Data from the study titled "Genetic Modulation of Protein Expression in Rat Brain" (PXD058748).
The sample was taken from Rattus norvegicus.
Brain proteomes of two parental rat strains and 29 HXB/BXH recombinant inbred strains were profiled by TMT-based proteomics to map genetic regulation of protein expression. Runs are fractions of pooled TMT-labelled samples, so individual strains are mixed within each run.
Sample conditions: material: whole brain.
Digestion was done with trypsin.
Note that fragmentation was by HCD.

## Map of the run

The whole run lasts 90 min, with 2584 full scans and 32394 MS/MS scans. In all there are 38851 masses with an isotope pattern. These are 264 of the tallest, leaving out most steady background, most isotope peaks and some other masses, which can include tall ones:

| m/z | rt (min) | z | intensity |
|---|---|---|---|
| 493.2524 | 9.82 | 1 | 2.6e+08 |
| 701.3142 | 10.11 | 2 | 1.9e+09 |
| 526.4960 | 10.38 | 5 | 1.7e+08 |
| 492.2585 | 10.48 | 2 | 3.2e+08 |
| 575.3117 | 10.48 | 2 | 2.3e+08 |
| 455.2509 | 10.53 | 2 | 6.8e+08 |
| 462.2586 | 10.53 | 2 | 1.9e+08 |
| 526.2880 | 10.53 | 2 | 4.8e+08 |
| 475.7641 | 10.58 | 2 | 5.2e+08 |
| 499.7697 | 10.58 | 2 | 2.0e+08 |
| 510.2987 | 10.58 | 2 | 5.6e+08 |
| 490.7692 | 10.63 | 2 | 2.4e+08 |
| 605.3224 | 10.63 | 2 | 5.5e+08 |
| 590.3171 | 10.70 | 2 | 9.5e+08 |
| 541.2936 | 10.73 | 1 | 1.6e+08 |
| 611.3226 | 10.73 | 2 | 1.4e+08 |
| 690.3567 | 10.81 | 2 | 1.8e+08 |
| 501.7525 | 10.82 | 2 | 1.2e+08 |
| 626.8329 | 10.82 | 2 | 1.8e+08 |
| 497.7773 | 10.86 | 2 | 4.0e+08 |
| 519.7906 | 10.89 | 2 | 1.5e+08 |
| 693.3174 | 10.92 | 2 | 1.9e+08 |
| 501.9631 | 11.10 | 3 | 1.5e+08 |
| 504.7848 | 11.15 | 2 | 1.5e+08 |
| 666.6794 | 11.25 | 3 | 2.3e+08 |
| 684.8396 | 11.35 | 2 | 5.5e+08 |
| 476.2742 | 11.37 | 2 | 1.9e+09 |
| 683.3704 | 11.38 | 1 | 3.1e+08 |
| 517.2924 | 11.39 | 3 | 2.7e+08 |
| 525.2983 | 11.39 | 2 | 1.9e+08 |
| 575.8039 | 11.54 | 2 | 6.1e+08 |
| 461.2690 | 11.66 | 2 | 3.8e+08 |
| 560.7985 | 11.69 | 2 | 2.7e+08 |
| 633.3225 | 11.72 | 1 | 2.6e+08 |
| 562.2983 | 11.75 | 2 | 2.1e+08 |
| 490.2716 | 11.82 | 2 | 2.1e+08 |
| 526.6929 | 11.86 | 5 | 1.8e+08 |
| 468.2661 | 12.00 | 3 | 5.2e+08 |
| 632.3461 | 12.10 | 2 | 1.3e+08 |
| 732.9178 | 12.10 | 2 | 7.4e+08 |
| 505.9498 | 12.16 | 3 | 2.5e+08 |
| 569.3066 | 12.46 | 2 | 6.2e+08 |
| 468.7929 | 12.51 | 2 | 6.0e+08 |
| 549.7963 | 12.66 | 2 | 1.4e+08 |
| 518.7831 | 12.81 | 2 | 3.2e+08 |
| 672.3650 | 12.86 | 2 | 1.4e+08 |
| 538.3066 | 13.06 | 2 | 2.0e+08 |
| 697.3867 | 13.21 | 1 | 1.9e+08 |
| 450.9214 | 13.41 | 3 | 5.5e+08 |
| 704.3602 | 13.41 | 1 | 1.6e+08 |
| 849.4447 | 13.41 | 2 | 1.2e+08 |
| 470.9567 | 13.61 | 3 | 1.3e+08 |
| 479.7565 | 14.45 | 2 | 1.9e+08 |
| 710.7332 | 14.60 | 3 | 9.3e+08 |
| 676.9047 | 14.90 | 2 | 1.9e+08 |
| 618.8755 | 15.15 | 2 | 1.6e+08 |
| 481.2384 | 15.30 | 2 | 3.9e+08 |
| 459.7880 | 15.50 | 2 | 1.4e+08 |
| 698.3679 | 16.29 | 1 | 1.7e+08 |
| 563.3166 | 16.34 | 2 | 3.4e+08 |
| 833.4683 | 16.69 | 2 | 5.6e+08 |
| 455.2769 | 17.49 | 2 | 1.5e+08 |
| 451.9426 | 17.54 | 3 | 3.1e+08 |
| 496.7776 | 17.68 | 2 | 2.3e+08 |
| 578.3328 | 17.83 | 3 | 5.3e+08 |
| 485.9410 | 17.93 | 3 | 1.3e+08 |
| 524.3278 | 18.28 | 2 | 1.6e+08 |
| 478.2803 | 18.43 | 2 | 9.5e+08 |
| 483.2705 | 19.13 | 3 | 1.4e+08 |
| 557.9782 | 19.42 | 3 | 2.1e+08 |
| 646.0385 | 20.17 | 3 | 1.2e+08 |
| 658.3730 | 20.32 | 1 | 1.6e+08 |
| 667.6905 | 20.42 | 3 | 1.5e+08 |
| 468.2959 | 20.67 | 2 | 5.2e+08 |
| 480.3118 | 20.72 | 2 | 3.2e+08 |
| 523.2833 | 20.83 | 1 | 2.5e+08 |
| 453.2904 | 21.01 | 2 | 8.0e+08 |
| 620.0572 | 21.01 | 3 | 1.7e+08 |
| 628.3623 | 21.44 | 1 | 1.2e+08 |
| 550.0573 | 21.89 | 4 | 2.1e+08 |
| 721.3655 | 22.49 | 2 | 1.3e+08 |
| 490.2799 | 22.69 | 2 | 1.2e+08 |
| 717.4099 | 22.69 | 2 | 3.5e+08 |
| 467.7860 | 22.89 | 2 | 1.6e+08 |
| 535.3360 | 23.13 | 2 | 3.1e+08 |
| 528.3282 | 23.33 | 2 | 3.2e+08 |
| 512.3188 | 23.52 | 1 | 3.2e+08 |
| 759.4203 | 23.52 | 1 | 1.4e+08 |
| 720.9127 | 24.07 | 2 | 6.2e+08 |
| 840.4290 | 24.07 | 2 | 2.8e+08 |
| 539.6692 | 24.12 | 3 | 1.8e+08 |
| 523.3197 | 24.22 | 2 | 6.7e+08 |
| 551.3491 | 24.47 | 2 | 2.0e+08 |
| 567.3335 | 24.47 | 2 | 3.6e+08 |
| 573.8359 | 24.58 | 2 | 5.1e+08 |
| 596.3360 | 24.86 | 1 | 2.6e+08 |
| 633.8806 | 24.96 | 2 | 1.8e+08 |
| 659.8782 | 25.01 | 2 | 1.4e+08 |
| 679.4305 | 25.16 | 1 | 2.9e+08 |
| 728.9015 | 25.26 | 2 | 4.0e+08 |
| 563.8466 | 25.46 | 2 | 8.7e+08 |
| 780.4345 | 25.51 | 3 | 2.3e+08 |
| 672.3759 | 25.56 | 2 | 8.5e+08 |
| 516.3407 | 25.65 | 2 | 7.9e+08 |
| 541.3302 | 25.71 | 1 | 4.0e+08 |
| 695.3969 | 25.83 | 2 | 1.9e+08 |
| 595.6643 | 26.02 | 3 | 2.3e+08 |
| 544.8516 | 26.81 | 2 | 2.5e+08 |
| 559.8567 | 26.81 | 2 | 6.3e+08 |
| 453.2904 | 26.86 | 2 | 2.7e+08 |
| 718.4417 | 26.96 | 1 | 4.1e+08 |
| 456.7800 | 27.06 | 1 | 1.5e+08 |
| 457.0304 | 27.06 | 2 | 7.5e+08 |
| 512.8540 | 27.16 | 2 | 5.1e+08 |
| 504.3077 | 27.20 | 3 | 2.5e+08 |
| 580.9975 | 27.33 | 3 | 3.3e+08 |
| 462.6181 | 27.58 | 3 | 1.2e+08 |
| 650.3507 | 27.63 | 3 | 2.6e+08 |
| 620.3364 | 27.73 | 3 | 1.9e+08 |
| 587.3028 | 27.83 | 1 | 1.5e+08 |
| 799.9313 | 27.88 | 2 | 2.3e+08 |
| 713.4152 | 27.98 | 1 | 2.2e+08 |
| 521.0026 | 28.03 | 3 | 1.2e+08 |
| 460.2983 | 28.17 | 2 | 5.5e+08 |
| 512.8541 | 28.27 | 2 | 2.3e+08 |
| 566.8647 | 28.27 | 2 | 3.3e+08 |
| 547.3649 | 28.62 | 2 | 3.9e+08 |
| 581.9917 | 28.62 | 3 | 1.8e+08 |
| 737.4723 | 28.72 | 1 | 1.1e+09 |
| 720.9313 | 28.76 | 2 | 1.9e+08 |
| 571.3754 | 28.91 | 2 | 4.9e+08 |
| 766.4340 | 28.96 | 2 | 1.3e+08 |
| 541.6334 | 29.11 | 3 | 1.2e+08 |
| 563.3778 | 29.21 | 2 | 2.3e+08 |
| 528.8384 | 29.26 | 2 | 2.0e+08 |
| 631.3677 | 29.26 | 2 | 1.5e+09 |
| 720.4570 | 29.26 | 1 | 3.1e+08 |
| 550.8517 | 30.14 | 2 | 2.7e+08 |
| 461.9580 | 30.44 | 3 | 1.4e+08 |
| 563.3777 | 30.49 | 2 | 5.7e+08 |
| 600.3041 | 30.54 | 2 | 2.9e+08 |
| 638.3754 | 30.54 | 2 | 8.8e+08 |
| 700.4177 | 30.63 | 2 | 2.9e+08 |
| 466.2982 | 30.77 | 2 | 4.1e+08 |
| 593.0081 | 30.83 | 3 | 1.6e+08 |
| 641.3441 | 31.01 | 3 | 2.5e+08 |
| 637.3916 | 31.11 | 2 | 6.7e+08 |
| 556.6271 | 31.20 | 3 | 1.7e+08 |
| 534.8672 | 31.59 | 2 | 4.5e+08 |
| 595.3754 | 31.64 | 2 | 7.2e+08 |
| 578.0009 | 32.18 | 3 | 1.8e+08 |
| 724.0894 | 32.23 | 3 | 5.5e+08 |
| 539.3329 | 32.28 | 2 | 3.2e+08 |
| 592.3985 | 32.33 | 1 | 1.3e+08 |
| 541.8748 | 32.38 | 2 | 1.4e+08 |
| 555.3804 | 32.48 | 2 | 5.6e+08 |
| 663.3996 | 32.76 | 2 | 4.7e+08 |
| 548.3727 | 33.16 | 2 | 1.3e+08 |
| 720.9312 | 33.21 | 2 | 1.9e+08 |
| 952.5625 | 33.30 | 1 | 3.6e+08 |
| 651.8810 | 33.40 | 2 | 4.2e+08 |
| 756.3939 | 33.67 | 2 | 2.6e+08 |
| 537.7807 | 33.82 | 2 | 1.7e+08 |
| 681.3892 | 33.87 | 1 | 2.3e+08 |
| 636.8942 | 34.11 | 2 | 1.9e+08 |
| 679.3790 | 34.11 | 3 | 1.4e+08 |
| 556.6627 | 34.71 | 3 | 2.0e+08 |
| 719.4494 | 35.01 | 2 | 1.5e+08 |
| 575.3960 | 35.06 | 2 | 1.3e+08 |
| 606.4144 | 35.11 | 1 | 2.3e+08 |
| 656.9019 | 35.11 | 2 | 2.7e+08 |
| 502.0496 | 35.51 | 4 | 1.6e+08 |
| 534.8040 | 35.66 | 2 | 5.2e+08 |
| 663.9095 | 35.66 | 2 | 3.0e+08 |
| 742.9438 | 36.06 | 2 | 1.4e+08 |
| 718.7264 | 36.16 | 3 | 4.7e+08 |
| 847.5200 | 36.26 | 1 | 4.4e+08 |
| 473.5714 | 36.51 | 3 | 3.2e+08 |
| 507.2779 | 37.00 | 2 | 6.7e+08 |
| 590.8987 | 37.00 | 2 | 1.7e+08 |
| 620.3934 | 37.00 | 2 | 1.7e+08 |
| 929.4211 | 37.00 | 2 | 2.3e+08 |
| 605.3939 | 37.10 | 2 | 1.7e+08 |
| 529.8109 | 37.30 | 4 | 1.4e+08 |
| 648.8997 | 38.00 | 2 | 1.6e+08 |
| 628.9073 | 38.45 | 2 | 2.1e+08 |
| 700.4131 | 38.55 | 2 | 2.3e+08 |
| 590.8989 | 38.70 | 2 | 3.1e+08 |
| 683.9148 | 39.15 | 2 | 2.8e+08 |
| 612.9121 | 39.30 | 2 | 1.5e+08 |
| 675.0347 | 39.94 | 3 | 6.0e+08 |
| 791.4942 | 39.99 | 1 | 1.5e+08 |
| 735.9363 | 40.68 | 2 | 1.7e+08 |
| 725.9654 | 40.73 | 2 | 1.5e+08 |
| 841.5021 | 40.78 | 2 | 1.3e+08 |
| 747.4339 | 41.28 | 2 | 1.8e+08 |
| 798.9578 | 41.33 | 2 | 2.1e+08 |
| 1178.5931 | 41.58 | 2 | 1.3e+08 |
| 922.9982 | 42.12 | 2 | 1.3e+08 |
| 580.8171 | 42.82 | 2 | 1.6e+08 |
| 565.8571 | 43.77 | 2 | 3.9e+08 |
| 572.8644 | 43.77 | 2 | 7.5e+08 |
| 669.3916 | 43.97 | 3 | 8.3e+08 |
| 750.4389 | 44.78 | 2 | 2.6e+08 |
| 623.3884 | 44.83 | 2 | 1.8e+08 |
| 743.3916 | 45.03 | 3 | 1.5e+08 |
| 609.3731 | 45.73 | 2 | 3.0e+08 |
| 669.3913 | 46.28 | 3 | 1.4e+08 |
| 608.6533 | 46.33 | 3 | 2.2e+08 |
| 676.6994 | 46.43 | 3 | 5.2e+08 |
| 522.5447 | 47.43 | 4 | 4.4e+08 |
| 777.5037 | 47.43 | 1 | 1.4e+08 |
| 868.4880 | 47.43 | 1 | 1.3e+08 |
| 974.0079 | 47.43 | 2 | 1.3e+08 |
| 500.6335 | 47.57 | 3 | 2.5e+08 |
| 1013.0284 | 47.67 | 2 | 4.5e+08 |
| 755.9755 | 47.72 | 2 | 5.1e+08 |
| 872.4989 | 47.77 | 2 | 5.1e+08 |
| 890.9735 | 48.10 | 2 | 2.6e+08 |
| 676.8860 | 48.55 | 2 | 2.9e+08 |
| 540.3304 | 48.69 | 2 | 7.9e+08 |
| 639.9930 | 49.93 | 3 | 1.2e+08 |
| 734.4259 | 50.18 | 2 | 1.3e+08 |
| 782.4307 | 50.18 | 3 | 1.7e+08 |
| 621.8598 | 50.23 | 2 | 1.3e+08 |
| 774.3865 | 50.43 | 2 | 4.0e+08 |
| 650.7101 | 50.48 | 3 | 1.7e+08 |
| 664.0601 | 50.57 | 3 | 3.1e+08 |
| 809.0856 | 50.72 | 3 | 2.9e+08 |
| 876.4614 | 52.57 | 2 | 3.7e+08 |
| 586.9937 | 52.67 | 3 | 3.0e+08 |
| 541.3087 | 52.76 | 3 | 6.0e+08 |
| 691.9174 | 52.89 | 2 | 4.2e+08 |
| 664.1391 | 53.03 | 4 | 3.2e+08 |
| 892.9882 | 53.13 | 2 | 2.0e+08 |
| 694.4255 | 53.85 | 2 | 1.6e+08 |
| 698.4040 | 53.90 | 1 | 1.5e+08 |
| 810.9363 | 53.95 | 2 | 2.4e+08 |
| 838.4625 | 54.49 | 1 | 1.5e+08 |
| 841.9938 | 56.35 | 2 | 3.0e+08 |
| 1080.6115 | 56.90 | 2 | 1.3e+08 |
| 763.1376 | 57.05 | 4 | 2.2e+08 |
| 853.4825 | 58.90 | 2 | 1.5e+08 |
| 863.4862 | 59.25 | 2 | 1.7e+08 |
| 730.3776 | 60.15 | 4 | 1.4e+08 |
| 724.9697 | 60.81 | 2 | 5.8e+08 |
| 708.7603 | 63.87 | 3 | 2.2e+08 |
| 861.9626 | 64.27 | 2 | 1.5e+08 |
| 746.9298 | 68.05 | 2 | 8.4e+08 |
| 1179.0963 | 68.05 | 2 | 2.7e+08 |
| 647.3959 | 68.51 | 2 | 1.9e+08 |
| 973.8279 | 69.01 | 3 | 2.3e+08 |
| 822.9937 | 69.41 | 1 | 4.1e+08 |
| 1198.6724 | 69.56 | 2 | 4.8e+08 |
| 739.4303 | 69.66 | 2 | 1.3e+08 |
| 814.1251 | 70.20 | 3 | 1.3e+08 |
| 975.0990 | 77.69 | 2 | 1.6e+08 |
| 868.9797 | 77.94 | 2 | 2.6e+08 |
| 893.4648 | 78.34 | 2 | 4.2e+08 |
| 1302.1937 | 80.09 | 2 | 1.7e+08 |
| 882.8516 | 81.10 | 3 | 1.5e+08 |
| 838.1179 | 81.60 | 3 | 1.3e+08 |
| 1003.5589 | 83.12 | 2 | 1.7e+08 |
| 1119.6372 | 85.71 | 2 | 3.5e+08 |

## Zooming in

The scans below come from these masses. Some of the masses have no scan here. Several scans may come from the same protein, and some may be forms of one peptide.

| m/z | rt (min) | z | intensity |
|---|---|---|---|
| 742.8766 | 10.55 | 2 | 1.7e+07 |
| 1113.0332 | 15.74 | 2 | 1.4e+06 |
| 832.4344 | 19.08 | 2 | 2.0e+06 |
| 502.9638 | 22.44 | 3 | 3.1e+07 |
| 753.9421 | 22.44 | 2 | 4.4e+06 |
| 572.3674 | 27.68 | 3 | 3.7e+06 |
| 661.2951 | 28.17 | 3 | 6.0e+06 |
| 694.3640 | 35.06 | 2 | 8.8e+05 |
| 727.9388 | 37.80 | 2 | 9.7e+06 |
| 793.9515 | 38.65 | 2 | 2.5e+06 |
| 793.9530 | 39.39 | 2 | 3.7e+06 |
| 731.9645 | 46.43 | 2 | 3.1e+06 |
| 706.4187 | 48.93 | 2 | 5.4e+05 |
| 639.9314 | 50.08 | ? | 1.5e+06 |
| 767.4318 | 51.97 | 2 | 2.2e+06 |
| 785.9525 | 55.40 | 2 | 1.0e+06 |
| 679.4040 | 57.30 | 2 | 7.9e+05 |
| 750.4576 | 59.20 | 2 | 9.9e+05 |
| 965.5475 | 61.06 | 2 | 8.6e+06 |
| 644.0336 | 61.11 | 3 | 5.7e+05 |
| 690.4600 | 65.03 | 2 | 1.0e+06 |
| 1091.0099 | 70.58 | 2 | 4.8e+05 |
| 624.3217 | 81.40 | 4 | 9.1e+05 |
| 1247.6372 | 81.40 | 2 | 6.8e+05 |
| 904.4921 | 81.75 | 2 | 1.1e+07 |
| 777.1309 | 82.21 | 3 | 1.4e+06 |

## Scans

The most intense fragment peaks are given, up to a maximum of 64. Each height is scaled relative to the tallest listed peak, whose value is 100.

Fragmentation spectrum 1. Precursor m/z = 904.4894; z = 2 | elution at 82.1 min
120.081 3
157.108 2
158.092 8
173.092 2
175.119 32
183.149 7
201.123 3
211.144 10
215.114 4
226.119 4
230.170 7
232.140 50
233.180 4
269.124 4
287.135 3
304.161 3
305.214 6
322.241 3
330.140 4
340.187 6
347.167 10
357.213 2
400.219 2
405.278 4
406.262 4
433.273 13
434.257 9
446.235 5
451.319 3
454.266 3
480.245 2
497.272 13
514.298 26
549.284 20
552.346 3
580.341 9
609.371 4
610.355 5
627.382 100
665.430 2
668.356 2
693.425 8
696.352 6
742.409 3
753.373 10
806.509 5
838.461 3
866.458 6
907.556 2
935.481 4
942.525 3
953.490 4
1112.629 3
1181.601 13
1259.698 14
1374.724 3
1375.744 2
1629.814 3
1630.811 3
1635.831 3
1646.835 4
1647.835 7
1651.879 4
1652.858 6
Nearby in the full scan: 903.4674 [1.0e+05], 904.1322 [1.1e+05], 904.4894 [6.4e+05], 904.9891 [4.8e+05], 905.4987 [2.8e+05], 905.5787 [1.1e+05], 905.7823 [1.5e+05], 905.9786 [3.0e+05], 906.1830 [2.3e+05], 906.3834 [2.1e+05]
Sequences that fit:
#1 (tmtpro)-EDFGLSIDIPLER 99%
Matched peaks:
ion	m/z
y1	175.119
y2	304.161
y4	514.298
y5	627.382
y6	742.409
y8	942.525
y10	1112.629
y11	1259.698
y12	1374.724
b1	434.257
b2	549.284
b3	696.352
b4	753.373
b5	866.458
b6	953.490
b8	1181.601
y1-H2O	157.108
y1-NH3	158.092
y2-NH3	287.135
y3-NH3	400.219
y4-NH3	497.272
y5-H2O	609.371
y5-NH3	610.355
y7-NH3	838.461
b6-H2O	935.481
a1	406.262
a3	668.356
IP-CO internal	183.149
LS internal	201.123
IP internal	211.144
PLE internal	340.187
Imm-F	120.081
intact tag	305.214

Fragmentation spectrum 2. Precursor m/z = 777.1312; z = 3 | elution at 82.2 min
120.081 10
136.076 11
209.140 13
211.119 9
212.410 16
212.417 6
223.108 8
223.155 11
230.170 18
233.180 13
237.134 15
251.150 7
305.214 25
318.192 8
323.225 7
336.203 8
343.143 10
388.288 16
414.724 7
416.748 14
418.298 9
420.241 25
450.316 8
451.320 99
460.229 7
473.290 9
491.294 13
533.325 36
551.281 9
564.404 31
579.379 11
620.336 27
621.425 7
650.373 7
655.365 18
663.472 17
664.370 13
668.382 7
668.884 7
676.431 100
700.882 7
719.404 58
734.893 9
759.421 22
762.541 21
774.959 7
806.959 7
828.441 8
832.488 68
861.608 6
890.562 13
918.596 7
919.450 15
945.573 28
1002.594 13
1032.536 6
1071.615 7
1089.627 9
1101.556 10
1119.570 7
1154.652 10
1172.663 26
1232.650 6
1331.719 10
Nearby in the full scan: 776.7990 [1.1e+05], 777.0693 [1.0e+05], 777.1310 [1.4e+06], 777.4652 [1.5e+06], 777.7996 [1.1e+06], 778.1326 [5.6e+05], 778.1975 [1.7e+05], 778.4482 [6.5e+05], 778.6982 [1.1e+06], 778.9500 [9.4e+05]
Sequences that fit:
#1 (tmtpro)-DLPEC(cam)ISLVHVVVLK(tmtpro) 99%
Matched peaks:
ion	m/z
y1	451.320
y2	564.404
y3	663.472
y4	762.541
y5	861.608
b1	420.241
b2	533.325
b4	759.421
b5	919.450
b6	1032.536
b7	1119.570
b8	1232.650
b9	1331.719
b10 2+	734.893
b7-H2O	1101.556
VHV internal	336.203
intact tag	305.214

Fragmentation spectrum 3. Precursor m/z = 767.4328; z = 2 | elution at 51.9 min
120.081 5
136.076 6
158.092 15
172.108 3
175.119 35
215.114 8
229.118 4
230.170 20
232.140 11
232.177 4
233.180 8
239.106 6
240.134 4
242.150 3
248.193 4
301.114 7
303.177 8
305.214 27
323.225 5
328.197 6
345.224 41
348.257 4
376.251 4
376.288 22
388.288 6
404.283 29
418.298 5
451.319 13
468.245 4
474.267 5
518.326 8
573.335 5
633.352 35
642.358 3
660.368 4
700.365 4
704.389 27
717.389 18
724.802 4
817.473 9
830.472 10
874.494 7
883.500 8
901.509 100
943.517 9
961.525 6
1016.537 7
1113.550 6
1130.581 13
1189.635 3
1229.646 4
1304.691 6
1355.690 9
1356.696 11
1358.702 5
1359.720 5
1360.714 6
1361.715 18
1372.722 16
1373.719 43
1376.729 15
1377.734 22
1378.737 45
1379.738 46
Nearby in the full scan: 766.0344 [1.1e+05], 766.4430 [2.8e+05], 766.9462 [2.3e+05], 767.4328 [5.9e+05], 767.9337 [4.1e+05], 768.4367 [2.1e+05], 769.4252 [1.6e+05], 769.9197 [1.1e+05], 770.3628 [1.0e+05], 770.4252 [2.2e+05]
Sequences that fit:
#1 (tmtpro)-VNDALGSVELGR 99%
Matched peaks:
ion	m/z
y1	175.119
y2	232.140
y3	345.224
y4	474.267
y5	573.335
y6	660.368
y7	717.389
y8	830.472
y9	901.509
y10	1016.537
y11	1130.581
b1	404.283
b2	518.326
b3	633.352
b4	704.389
b5	817.473
b6	874.494
b7	961.525
b9	1189.635
y1-NH3	158.092
y2-NH3	215.114
y3-NH3	328.197
y6-H2O	642.358
y7-NH3	700.365
y9-H2O	883.500
y11-NH3	1113.550
b7-H2O	943.517
a1	376.288
VE internal	229.118
ALG internal	242.150
NDA internal	301.114
intact tag	305.214

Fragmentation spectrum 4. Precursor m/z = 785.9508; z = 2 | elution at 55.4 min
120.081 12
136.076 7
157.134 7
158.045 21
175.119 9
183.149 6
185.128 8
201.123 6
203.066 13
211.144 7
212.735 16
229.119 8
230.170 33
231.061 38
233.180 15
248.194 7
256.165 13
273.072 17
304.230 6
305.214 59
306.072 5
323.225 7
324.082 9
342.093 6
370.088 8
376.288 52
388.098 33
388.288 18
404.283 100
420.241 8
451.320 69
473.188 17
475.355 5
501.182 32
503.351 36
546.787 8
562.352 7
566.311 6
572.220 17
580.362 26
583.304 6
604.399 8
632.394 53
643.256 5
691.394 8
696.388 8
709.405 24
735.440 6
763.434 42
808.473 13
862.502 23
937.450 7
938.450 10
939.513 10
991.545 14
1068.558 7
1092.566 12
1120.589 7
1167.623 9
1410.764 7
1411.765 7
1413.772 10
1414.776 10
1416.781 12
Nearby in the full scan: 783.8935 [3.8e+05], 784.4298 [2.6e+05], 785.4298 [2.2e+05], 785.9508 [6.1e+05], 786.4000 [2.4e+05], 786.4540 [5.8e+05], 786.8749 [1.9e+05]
Sequences that fit:
#1 (tmtpro)-VVEMVEEK(tmtpro) 99%
Matched peaks:
ion	m/z
y1	451.320
y2	580.362
y3	709.405
y4	808.473
y5	939.513
y6	1068.558
y7	1167.623
b1	404.283
b2	503.351
b3	632.394
b4	763.434
b5	862.502
b6	991.545
b7	1120.589
y2-H2O	562.352
y3-H2O	691.394
a1	376.288
a2	475.355
a3	604.399
a4	735.440
VE-CO internal	201.123
VE internal	229.119
intact tag	305.214

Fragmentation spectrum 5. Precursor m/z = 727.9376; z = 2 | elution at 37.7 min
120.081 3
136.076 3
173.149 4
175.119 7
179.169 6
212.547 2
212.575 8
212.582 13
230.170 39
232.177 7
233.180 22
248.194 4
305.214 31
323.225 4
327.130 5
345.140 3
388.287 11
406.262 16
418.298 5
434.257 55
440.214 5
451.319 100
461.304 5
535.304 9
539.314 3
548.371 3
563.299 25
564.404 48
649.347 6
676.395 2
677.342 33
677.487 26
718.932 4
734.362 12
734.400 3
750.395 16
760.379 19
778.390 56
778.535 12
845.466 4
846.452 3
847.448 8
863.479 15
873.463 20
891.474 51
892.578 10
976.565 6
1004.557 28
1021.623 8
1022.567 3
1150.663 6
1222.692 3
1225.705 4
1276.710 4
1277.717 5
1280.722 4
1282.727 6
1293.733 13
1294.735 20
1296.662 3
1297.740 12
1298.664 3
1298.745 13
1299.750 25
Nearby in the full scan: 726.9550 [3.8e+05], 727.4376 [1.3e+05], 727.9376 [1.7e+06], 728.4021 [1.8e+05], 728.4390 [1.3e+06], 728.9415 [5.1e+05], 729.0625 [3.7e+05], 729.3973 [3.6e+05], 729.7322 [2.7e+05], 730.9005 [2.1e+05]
Sequences that fit:
#1 (tmtpro)-EENTLLK(tmtpro) 99%
Matched peaks:
ion	m/z
y1	451.319
y2	564.404
y3	677.487
y4	778.535
y5	892.578
y6	1021.623
b1	434.257
b2	563.299
b3	677.342
b4	778.390
b5	891.474
b6	1004.557
b4-H2O	760.379
b5-H2O	873.463
a1	406.262
a2	535.304
a3	649.347
a4	750.395
a5	863.479
a6	976.565
precursor-H2O 2+	718.932
ENT-H2O internal	327.130
ENT internal	345.140
intact tag	305.214

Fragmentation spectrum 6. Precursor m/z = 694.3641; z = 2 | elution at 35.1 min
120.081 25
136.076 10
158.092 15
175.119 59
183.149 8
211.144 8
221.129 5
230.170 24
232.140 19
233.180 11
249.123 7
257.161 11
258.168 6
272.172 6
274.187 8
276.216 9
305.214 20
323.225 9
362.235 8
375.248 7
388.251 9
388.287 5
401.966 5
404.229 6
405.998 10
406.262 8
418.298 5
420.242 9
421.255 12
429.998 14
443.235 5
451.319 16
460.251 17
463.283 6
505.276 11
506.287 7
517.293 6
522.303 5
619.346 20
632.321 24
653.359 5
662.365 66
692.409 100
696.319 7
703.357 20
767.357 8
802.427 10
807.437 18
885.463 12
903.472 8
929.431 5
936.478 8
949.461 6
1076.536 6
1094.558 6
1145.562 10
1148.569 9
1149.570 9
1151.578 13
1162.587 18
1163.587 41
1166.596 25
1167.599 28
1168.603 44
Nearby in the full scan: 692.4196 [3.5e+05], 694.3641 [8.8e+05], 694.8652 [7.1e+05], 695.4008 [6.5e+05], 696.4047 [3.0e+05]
Sequences that fit:
#1 (tmtpro)-M(ox)EDAVTFVR 99%
Matched peaks:
ion	m/z
y1	175.119
y2	274.187
y3	421.255
y4	522.303
y6	692.409
y7	807.437
y8	936.478
b3	696.319
b4	767.357
y1-NH3	158.092
y2-NH3	257.161
y4-NH3	505.276
b2-CH4SO	517.293
b3-CH4SO	632.321
b4-CH4SO	703.357
b5-CH4SO	802.427
b6-CH4SO	903.472
b6-H2O	949.461
precursor-CH4SO 2+	662.365
Imm-F	120.081
intact tag	305.214

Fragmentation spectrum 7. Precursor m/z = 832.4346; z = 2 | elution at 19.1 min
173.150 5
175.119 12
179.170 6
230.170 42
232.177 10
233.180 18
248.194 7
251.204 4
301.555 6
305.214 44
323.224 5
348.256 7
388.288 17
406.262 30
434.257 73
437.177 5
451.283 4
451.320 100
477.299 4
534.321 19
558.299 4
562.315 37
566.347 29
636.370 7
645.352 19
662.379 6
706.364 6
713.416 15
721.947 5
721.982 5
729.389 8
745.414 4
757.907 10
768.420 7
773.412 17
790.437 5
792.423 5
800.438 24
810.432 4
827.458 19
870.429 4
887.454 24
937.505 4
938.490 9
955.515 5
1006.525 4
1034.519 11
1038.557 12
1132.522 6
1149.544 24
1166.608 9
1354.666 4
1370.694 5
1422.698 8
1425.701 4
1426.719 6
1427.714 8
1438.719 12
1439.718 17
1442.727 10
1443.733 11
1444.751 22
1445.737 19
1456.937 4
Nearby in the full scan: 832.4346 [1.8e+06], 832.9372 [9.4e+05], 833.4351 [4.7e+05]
Sequences that fit:
#1 (tmtpro)-EQM(ox)QNFDK(tmtpro) 99%
Matched peaks:
ion	m/z
y1	451.320
y2	566.347
y3	713.416
y4	827.458
y5	955.515
b1	434.257
b2	562.315
y4-NH3	810.432
y5-H2O	937.505
y5-NH3	938.490
y6-CH4SO	1038.557
y7-CH4SO	1166.608
b3-CH4SO	645.352
b4-CH4SO	773.412
b5-CH4SO	887.454
b6-CH4SO	1034.519
b7-CH4SO	1149.544
a1	406.262
a2	534.321
precursor-CH4SO 2+	800.438
intact tag	305.214

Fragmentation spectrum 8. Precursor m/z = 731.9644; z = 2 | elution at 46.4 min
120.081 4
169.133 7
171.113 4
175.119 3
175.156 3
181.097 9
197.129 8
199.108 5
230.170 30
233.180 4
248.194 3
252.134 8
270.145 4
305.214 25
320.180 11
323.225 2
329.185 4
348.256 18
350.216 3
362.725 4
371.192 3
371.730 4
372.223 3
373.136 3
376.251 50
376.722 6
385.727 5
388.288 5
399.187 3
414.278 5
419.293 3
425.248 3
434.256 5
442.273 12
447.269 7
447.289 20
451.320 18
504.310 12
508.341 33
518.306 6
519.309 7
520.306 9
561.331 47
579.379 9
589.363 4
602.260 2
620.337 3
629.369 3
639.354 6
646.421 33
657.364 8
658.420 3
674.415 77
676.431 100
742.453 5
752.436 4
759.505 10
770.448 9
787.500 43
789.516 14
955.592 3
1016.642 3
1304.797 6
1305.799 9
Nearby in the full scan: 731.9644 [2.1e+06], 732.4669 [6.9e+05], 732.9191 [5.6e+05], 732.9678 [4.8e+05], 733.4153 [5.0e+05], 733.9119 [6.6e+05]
Sequences that fit:
#1 (tmtpro)-AAGGLLPAGK(tmtpro) 99%
Matched peaks:
ion	m/z
y1	451.320
y2	508.341
y3	579.379
y4	676.431
y5	789.516
y8	1016.642
b1	376.251
b2	447.289
b3	504.310
b4	561.331
b5	674.415
b6	787.500
b8	955.592
y4-H2O	658.420
a1	348.256
a2	419.293
a5	646.421
a6	759.505
GL internal	171.113
intact tag	305.214

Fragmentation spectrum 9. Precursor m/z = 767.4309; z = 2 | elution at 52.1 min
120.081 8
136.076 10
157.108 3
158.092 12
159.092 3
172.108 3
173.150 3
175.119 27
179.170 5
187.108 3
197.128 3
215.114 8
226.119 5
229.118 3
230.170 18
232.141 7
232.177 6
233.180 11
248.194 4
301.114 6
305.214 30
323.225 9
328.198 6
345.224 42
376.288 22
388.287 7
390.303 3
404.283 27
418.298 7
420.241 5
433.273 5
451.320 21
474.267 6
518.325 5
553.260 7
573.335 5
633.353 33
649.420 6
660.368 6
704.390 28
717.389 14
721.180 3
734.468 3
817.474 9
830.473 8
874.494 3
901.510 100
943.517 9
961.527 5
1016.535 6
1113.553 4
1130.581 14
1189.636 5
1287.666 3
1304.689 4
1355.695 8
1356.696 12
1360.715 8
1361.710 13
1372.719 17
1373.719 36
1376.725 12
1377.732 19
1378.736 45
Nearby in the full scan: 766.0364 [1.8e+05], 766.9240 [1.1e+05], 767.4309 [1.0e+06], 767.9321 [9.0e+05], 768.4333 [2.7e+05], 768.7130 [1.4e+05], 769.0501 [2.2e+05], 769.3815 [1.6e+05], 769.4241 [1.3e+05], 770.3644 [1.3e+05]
Same precursor as scan 3 and at about the same time. The peaks in common include that scan's y4, y5, y6, y7, y8, y9, y10 and y11.
Sequences that fit:
#1 (tmtpro)-VNDALGSVELGR 99%
Matched peaks:
ion	m/z
y1	175.119
y2	232.141
y3	345.224
y4	474.267
y5	573.335
y6	660.368
y7	717.389
y8	830.473
y9	901.510
y10	1016.535
y11	1130.581
b1	404.283
b2	518.325
b3	633.353
b4	704.390
b5	817.474
b6	874.494
b7	961.527
b9	1189.636
y1-H2O	157.108
y1-NH3	158.092
y2-NH3	215.114
y3-NH3	328.198
y11-NH3	1113.553
b7-H2O	943.517
a1	376.288
SV internal	187.108
VE internal	229.118
NDA internal	301.114
intact tag	305.214

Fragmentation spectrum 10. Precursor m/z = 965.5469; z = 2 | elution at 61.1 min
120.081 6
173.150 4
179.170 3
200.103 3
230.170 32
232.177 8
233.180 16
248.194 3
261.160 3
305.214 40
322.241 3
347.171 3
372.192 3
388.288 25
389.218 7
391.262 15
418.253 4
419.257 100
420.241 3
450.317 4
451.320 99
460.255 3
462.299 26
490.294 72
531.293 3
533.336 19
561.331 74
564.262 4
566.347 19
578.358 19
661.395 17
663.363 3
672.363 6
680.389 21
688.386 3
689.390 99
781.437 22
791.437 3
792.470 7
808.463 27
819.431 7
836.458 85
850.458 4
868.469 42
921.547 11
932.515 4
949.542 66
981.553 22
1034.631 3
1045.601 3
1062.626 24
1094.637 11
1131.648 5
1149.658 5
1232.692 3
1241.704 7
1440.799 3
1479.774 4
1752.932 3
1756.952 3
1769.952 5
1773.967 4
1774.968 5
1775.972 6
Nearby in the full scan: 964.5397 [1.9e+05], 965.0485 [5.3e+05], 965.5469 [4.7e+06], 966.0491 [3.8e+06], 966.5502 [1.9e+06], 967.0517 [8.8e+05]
Sequences that fit:
#1 (tmtpro)-NAAQFLLSTNDK(tmtpro) 99%
Matched peaks:
ion	m/z
y1	451.320
y2	566.347
y3	680.389
y4	781.437
y5	868.469
y6	981.553
y7	1094.637
y8	1241.704
y10	1440.799
b1	419.257
b2	490.294
b3	561.331
b4	689.390
b5	836.458
b6	949.542
b7	1062.626
b8	1149.658
b11	1479.774
y3-NH3	663.363
y5-H2O	850.458
b4-NH3	672.363
b5-NH3	819.431
b6-NH3	932.515
b7-NH3	1045.601
b8-H2O	1131.648
b9-H2O	1232.692
a1	391.262
a2	462.299
a3	533.336
a4	661.395
a5	808.463
a6	921.547
a7	1034.631
AQ internal	200.103
FL internal	261.160
AQF internal	347.171
QFL internal	389.218
AQFL internal	460.255
Imm-F	120.081
intact tag	305.214

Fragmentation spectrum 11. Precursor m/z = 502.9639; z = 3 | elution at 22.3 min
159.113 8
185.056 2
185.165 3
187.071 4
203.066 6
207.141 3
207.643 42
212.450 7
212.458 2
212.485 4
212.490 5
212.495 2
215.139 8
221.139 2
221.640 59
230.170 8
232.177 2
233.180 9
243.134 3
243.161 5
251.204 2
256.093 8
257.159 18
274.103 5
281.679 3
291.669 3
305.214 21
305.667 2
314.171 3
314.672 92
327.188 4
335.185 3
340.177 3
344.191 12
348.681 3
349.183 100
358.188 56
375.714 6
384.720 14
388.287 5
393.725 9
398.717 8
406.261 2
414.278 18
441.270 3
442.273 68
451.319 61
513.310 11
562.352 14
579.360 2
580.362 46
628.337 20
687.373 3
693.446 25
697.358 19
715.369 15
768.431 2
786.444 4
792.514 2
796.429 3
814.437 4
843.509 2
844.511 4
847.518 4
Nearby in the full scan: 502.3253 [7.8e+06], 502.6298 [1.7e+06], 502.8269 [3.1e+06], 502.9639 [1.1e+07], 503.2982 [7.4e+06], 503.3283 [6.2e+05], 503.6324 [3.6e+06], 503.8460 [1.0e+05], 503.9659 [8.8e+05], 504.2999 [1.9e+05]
Sequences that fit:
#1 (tmtpro)-HADSVLEK(tmtpro) 99%
Matched peaks:
ion	m/z
y1	451.319
y2	580.362
y3	693.446
y4	792.514
b1	442.273
b1 2+	221.640
b2	513.310
b2 2+	257.159
b3	628.337
b3 2+	314.672
b4	715.369
b4 2+	358.188
b5	814.437
y2-H2O	562.352
y2-H2O 2+	281.679
b3-H2O 2+	305.667
b4-H2O	697.358
b4-H2O 2+	349.183
b5-H2O	796.429
b5-H2O 2+	398.717
a1	414.278
a4	687.373
a5	786.444
DS-H2O internal	185.056
AD internal	187.071
DS internal	203.066
LE-CO internal	215.139
LE internal	243.134
ADS-H2O internal	256.093
ADS internal	274.103
intact tag	305.214

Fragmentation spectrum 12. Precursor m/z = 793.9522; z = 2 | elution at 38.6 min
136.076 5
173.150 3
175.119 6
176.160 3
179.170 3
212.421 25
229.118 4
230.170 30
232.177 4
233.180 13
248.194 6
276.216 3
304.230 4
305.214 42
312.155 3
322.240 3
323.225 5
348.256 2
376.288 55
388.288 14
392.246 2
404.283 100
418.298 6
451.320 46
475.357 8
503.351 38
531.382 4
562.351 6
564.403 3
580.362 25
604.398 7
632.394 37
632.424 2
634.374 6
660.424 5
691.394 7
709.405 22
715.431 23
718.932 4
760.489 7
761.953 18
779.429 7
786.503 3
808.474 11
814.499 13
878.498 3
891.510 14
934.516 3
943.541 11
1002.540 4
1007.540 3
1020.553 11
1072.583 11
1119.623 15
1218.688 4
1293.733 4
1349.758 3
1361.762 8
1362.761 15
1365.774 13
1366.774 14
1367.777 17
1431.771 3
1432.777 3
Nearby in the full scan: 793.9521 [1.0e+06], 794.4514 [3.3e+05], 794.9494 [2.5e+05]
Compared with scan 4, this peptide measures about 16.00 Da heavier. Shared peaks include that scan's b1, b2, b3, y1, y2, y3 and y4. Moved by the same mass: that scan's b4 to 779.429, b5 to 878.498, b6 to 1007.540.
Sequences that fit:
#1 (tmtpro)-VVEM(ox)VEEK(tmtpro) 99%
Matched peaks:
ion	m/z
y1	451.320
y2	580.362
y3	709.405
y4	808.474
b1	404.283
b2	503.351
b3	632.394
b4	779.429
b5	878.498
b6	1007.540
y2-H2O	562.351
y3-H2O	691.394
y5-CH4SO	891.510
y6-CH4SO	1020.553
y7-CH4SO	1119.623
b4-CH4SO	715.431
b5-CH4SO	814.499
b6-CH4SO	943.541
b7-CH4SO	1072.583
a1	376.288
a2	475.357
a3	604.398
precursor-CH4SO 2+	761.953
VE internal	229.118
intact tag	305.214

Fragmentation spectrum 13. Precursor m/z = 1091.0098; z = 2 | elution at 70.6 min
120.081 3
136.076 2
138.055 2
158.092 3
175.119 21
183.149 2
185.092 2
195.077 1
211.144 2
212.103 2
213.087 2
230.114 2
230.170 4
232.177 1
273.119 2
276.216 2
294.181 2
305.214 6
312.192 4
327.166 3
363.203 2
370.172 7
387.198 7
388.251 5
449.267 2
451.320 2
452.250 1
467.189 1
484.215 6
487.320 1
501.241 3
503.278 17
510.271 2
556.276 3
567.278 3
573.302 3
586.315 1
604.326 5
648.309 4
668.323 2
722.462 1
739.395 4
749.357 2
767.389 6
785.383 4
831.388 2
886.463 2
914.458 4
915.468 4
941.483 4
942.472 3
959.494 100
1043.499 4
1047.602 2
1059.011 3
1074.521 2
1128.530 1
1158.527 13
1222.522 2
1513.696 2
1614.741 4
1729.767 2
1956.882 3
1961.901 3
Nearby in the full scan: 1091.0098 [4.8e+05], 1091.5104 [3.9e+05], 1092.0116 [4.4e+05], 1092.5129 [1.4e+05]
Sequences that fit:
#1 (tmtpro)-M(ox)DTYFEDPLTFNPDR 99%
Matched peaks:
ion	m/z
y1	175.119
y3	387.198
y4	501.241
y5	648.309
y6	749.357
y8	959.494
y9	1074.521
y12	1513.696
y13	1614.741
y14	1729.767
b1	452.250
b2	567.278
b3	668.323
b4	831.388
b7	1222.522
y1-NH3	158.092
y2-NH3	273.119
y3-NH3	370.172
y4-NH3	484.215
y8-H2O	941.483
y8-NH3	942.472
b2-CH4SO	503.278
b3-CH4SO	604.326
b4-CH4SO	767.389
b5-CH4SO	914.458
b6-CH4SO	1043.499
b7-CH4SO	1158.527
precursor-CH4SO 2+	1059.011
PL-CO internal	183.149
DP-CO internal	185.092
PL internal	211.144
NP internal	212.103
DP internal	213.087
PLT-H2O internal	294.181
PLT internal	312.192
PLTFN internal	573.302
Imm-F	120.081
Imm-Y	136.076
intact tag	305.214
b5-CH4SO isotope	915.468

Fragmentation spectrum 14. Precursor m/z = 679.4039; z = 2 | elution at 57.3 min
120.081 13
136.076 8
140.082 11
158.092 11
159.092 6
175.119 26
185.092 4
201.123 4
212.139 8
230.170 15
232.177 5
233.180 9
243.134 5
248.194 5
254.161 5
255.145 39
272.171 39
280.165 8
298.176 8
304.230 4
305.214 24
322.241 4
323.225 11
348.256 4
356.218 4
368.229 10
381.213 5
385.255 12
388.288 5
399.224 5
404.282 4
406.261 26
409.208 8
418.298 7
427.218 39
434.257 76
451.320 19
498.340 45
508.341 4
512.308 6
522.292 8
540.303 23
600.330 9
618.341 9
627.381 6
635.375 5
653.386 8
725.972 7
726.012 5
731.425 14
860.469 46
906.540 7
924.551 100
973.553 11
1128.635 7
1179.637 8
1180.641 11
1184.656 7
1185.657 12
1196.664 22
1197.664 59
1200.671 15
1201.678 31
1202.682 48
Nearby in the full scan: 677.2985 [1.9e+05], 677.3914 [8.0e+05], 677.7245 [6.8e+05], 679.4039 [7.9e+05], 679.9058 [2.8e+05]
Sequences that fit:
#1 (tmtpro)-EPSLEILPR 99%
Matched peaks:
ion	m/z
y1	175.119
y2	272.171
y3	385.255
y4	498.340
y5	627.381
y8	924.551
b1	434.257
b3	618.341
b4	731.425
b5	860.469
b6	973.553
y1-NH3	158.092
y2-H2O	254.161
y2-NH3	255.145
y3-NH3	368.229
y8-H2O	906.540
b3-H2O	600.330
a1	406.261
PS internal	185.092
SL internal	201.123
LE internal	243.134
PSL-H2O internal	280.165
PSL internal	298.176
LEI internal	356.218
PSLE internal	427.218
PSLEI internal	540.303
PSLEIL internal	653.386
intact tag	305.214

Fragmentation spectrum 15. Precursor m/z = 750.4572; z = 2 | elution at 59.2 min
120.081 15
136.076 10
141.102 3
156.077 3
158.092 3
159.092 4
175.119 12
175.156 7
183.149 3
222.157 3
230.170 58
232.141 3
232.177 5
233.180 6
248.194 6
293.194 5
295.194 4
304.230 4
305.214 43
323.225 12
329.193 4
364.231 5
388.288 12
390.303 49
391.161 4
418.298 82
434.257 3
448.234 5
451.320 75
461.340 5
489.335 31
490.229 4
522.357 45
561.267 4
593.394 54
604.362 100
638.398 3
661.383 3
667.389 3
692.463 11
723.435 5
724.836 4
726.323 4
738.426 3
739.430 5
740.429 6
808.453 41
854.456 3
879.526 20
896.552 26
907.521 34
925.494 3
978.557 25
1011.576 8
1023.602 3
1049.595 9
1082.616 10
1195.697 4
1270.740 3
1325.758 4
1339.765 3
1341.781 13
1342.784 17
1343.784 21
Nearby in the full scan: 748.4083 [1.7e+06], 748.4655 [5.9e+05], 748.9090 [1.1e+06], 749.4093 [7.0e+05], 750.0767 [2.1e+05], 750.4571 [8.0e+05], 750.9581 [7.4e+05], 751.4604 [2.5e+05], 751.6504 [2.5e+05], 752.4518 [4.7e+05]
Sequences that fit:
#1 (tmtpro)-LADFGVAAK(tmtpro) 98%
Matched peaks:
ion	m/z
y1	451.320
y2	522.357
y3	593.394
y4	692.463
y6	896.552
y7	1011.576
y8	1082.616
b1	418.298
b2	489.335
b3	604.362
b5	808.453
b6	907.521
b7	978.557
b8	1049.595
y6-NH3	879.526
a1	390.303
a2	461.340
ADFG internal	391.161
Imm-F	120.081
intact tag	305.214

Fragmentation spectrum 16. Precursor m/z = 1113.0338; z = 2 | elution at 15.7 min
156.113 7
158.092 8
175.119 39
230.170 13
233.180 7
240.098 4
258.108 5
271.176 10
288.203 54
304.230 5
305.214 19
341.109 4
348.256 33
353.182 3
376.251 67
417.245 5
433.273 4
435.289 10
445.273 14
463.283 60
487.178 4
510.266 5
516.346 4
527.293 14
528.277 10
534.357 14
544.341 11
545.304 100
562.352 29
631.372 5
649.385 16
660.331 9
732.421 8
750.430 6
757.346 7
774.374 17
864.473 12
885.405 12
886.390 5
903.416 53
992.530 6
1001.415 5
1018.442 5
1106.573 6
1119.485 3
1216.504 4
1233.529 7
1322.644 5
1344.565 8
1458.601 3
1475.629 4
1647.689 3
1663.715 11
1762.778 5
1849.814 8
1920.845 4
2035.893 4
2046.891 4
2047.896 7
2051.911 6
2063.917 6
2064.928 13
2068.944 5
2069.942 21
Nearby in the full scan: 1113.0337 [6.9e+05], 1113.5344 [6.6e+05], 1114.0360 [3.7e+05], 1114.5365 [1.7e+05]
Sequences that fit:
#1 (tmtpro)-ASVSTNQNTDENDQELR 99%
Matched peaks:
ion	m/z
y1	175.119
y2	288.203
y3	417.245
y4	545.304
y5	660.331
y6	774.374
y7	903.416
y8	1018.442
y9	1119.485
y10	1233.529
y12	1475.629
y14	1663.715
y15	1762.778
y16	1849.814
b1	376.251
b2	463.283
b3	562.352
b4	649.385
b5	750.430
b6	864.473
b7	992.530
b8	1106.573
b10	1322.644
y1-NH3	158.092
y2-NH3	271.176
y4-H2O	527.293
y4-NH3	528.277
y6-NH3	757.346
y7-H2O	885.405
y7-NH3	886.390
y8-NH3	1001.415
y10-NH3	1216.504
y11-NH3	1344.565
y12-NH3	1458.601
b2-H2O	445.273
b3-H2O	544.341
b4-H2O	631.372
b5-H2O	732.421
b15-NH3	1920.845
a1	348.256
a2	435.289
a3	534.357
QE-H2O internal	240.098
QE internal	258.108
ENDQ internal	487.178
intact tag	305.214

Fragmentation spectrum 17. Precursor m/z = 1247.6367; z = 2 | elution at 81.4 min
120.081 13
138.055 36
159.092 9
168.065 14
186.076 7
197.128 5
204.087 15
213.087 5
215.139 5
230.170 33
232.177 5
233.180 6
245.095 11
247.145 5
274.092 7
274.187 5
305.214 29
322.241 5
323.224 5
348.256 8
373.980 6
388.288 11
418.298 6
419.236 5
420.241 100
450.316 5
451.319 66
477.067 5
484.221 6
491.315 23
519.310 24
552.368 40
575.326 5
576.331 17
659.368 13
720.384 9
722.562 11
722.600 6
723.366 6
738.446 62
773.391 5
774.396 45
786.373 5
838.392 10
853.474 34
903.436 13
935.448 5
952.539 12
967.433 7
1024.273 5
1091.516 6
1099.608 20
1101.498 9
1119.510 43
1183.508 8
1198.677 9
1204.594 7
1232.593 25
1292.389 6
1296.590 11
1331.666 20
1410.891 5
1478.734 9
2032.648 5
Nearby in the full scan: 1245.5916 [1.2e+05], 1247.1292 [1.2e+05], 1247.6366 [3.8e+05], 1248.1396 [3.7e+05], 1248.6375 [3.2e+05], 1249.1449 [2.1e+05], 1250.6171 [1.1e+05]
Sequences that fit:
#1 (tmtpro)-DVGM(ox)DESEIVFVDWTK(tmtpro) 99%
Matched peaks:
ion	m/z
y1	451.319
y2	552.368
y3	738.446
y4	853.474
y5	952.539
y6	1099.608
y7	1198.677
b1	420.241
b2	519.310
b3	576.331
b4	723.366
b5	838.392
b6	967.433
b8	1183.508
b9	1296.590
b4-CH4SO	659.368
b5-CH4SO	774.396
b6-CH4SO	903.436
b8-CH4SO	1119.510
b9-CH4SO	1232.593
b10-CH4SO	1331.666
b11-CH4SO	1478.734
a2	491.315
VF internal	247.145
Imm-F	120.081
Imm-W	159.092
intact tag	305.214

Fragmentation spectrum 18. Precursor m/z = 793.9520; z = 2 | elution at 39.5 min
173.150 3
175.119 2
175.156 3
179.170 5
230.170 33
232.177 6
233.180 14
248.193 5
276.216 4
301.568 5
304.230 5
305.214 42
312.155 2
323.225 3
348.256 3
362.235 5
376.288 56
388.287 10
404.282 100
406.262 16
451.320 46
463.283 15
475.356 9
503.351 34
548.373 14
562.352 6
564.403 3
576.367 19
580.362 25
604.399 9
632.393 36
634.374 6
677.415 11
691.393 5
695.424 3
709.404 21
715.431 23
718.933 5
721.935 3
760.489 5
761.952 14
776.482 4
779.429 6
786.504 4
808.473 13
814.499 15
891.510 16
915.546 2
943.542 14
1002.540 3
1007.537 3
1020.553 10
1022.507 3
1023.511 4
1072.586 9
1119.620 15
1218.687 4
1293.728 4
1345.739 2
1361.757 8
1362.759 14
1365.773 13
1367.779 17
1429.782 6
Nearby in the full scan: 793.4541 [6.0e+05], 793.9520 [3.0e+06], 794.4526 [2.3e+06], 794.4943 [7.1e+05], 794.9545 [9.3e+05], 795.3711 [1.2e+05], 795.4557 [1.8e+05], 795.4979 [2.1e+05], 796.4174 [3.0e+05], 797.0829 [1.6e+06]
The same precursor as scan 12. Recurring here: scan 12's b2, b3, b4, b6, y1, y2, y3 and y4.
Sequences that fit:
#1 (tmtpro)-VVEM(ox)VEEK(tmtpro) 99%
Matched peaks:
ion	m/z
y1	451.320
y2	580.362
y3	709.404
y4	808.473
b1	404.282
b2	503.351
b3	632.393
b4	779.429
b6	1007.537
y2-H2O	562.352
y3-H2O	691.393
y5-CH4SO	891.510
y6-CH4SO	1020.553
y7-CH4SO	1119.620
b4-CH4SO	715.431
b5-CH4SO	814.499
b6-CH4SO	943.542
b7-CH4SO	1072.586
a1	376.288
a2	475.356
a3	604.399
precursor-CH4SO 2+	761.952
intact tag	305.214

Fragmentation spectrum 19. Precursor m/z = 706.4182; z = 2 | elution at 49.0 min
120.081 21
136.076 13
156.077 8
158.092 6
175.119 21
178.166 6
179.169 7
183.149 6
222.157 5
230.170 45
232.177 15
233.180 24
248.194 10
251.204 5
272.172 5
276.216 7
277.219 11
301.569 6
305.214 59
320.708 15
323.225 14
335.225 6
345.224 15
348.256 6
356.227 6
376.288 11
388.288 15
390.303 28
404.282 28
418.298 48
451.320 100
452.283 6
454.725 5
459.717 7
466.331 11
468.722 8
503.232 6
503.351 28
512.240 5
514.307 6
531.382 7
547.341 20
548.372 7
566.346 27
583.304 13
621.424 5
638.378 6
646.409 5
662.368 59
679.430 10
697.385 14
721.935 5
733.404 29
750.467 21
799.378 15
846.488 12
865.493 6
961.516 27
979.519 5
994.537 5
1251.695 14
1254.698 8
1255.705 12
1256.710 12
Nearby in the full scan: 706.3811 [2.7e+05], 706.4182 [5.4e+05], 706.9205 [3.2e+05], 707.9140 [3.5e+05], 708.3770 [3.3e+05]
Sequences that fit:
#1 (tmtpro)-LEDALDK(tmtpro) 99%
Matched peaks:
ion	m/z
y1	451.320
y2	566.346
y3	679.430
y4	750.467
y5	865.493
y6	994.537
b1	418.298
b2	547.341
b3	662.368
b4	733.404
b5	846.488
b6	961.516
a1	390.303
intact tag	305.214

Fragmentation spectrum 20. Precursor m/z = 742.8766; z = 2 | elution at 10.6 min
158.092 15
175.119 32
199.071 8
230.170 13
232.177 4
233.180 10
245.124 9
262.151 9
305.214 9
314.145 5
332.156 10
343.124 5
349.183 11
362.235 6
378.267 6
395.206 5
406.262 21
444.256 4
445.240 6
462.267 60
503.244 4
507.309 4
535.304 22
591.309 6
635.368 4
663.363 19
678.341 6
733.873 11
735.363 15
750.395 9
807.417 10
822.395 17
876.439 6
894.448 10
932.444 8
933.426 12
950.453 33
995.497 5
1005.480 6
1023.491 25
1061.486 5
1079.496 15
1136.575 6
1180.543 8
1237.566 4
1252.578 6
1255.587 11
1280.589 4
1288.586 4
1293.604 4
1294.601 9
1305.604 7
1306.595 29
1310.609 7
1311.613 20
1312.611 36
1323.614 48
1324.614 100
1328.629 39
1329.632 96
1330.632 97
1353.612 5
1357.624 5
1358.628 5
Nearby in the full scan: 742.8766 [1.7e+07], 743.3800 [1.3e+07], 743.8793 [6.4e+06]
Sequences that fit:
#1 (tmtpro)-TEQSGSELSSR 99%
Matched peaks:
ion	m/z
y1	175.119
y2	262.151
y3	349.183
y4	462.267
y5	591.309
y6	678.341
y7	735.363
y8	822.395
y9	950.453
y10	1079.496
b1	406.262
b2	535.304
b3	663.363
b4	750.395
b5	807.417
b6	894.448
b7	1023.491
b8	1136.575
y1-NH3	158.092
y2-NH3	245.124
y3-NH3	332.156
y4-H2O	444.256
y4-NH3	445.240
y9-H2O	932.444
y9-NH3	933.426
y10-H2O	1061.486
b6-H2O	876.439
b7-H2O	1005.480
b10-NH3	1293.604
a1	378.267
a2	507.309
a3	635.368
a7	995.497
precursor-H2O 2+	733.873
intact tag	305.214

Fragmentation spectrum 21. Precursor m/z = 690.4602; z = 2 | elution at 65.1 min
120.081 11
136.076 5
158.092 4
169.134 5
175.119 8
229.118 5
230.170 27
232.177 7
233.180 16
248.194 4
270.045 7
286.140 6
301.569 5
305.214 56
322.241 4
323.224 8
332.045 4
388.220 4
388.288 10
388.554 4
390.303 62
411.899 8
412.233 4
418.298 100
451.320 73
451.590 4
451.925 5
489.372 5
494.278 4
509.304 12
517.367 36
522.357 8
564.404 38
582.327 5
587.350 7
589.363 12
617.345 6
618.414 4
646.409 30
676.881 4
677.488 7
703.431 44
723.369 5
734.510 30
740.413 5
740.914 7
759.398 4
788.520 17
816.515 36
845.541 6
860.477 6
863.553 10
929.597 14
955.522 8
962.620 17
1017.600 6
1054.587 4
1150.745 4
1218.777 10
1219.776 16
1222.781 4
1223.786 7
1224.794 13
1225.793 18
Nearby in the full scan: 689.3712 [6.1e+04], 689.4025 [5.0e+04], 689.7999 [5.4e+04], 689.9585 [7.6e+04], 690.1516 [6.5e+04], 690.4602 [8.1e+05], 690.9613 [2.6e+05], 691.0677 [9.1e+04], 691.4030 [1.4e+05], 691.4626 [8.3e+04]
Sequences that fit:
#1 (tmtpro)-IVEGILK(tmtpro) 90%
Matched peaks:
ion	m/z
y1	451.320
y2	564.404
y3	677.488
y4	734.510
y5	863.553
y6	962.620
b1	418.298
b2	517.367
b3	646.409
b4	703.431
b5	816.515
b6	929.597
y5-H2O	845.541
a1	390.303
a2	489.372
a3	618.414
a5	788.520
VE internal	229.118
VEG internal	286.140
intact tag	305.214

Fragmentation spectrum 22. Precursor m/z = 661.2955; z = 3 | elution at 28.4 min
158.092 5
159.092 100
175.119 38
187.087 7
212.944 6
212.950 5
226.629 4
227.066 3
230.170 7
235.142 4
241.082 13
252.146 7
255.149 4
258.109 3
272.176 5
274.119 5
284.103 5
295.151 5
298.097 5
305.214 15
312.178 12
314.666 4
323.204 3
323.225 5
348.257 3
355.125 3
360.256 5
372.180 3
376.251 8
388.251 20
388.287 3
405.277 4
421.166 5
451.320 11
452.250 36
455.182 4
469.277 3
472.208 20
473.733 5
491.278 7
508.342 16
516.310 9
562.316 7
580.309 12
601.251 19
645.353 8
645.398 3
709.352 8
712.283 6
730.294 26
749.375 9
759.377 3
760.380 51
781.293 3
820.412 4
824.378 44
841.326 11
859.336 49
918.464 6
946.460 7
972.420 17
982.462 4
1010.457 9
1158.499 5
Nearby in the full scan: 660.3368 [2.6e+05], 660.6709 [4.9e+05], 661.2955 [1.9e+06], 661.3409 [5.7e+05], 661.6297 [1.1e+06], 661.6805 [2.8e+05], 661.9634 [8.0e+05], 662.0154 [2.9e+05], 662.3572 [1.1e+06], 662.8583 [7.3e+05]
Sequences that fit:
#1 (tmtpro)-M(ox)QEDWIEEEC(cam)HR 99%
Matched peaks:
ion	m/z
y1	175.119
y2	312.178
y3	472.208
y4	601.251
y5	730.294
y6	859.336
y7	972.420
y8	1158.499
b1	452.250
b2	580.309
b3	709.352
b4	824.378
b5	1010.457
y1-NH3	158.092
y2-NH3	295.151
y3-NH3	455.182
y5-H2O	712.283
y6-H2O	841.326
y6-H2O 2+	421.166
b2-CH4SO	516.310
b3-CH4SO	645.353
b4-CH4SO	760.380
b5-CH4SO	946.460
a5	982.462
QE internal	258.109
C(cam)H internal	298.097
IEE internal	372.180
Imm-W	159.092
intact tag	305.214

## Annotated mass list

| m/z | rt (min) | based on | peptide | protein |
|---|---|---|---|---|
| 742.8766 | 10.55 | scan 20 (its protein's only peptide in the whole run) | (tmtpro)-TEQSGSELSSR | Hip1r (rests on one peptide) |
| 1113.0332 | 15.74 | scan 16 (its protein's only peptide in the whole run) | (tmtpro)-ASVSTNQNTDENDQELR | Tnks1bp1 (rests on one peptide) |
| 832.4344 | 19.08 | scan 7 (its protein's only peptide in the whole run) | (tmtpro)-EQM(ox)QNFDK(tmtpro) | Dennd5a (rests on one peptide) |
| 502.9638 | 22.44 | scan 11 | (tmtpro)-HADSVLEK(tmtpro) | Itpr1 |
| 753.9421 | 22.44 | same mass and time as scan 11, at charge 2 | (tmtpro)-HADSVLEK(tmtpro) | Itpr1 |
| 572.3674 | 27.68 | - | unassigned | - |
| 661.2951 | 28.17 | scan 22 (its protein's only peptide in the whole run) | (tmtpro)-M(ox)QEDWIEEEC(cam)HR | Snph (rests on one peptide) |
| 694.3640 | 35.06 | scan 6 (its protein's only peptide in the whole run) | (tmtpro)-M(ox)EDAVTFVR | Fastkd2 (rests on one peptide) |
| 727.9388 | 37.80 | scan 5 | (tmtpro)-EENTLLK(tmtpro) | Myo5a |
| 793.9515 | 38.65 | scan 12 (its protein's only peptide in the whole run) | (tmtpro)-VVEM(ox)VEEK(tmtpro) | Larp1 (rests on one peptide) |
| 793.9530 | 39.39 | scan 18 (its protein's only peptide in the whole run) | (tmtpro)-VVEM(ox)VEEK(tmtpro) | Larp1 (rests on one peptide) |
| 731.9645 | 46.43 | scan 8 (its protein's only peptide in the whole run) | (tmtpro)-AAGGLLPAGK(tmtpro) | Strip1 (rests on one peptide) |
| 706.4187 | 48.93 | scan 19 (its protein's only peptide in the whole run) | (tmtpro)-LEDALDK(tmtpro) | Filip1l (rests on one peptide) |
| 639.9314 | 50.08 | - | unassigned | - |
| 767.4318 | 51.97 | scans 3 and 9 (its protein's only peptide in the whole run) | (tmtpro)-VNDALGSVELGR | Jcad (rests on one peptide) |
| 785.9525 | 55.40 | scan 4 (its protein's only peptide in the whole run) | (tmtpro)-VVEMVEEK(tmtpro) | Larp1 (rests on one peptide) |
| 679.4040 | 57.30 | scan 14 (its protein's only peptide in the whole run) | (tmtpro)-EPSLEILPR | Hdac5 (rests on one peptide) |
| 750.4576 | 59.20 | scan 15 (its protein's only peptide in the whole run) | (tmtpro)-LADFGVAAK(tmtpro) | Map4k5 (rests on one peptide) |
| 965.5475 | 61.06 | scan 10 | (tmtpro)-NAAQFLLSTNDK(tmtpro) | Ppp2r2a |
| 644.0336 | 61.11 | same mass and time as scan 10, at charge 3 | (tmtpro)-NAAQFLLSTNDK(tmtpro) | Ppp2r2a |
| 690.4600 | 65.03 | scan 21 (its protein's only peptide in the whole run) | (tmtpro)-IVEGILK(tmtpro) | Elob (rests on one peptide) |
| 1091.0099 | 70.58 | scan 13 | (tmtpro)-M(ox)DTYFEDPLTFNPDR | Cyp46a1 |
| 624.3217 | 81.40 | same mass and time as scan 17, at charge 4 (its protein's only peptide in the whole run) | (tmtpro)-DVGM(ox)DESEIVFVDWTK(tmtpro) | Orm1 (rests on one peptide) |
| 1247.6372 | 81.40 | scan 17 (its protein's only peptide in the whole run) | (tmtpro)-DVGM(ox)DESEIVFVDWTK(tmtpro) | Orm1 (rests on one peptide) |
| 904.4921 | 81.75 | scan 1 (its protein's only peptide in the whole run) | (tmtpro)-EDFGLSIDIPLER | Mettl16 (rests on one peptide) |
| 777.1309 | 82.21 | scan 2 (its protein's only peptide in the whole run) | (tmtpro)-DLPEC(cam)ISLVHVVVLK(tmtpro) | Arhgef33 (rests on one peptide) |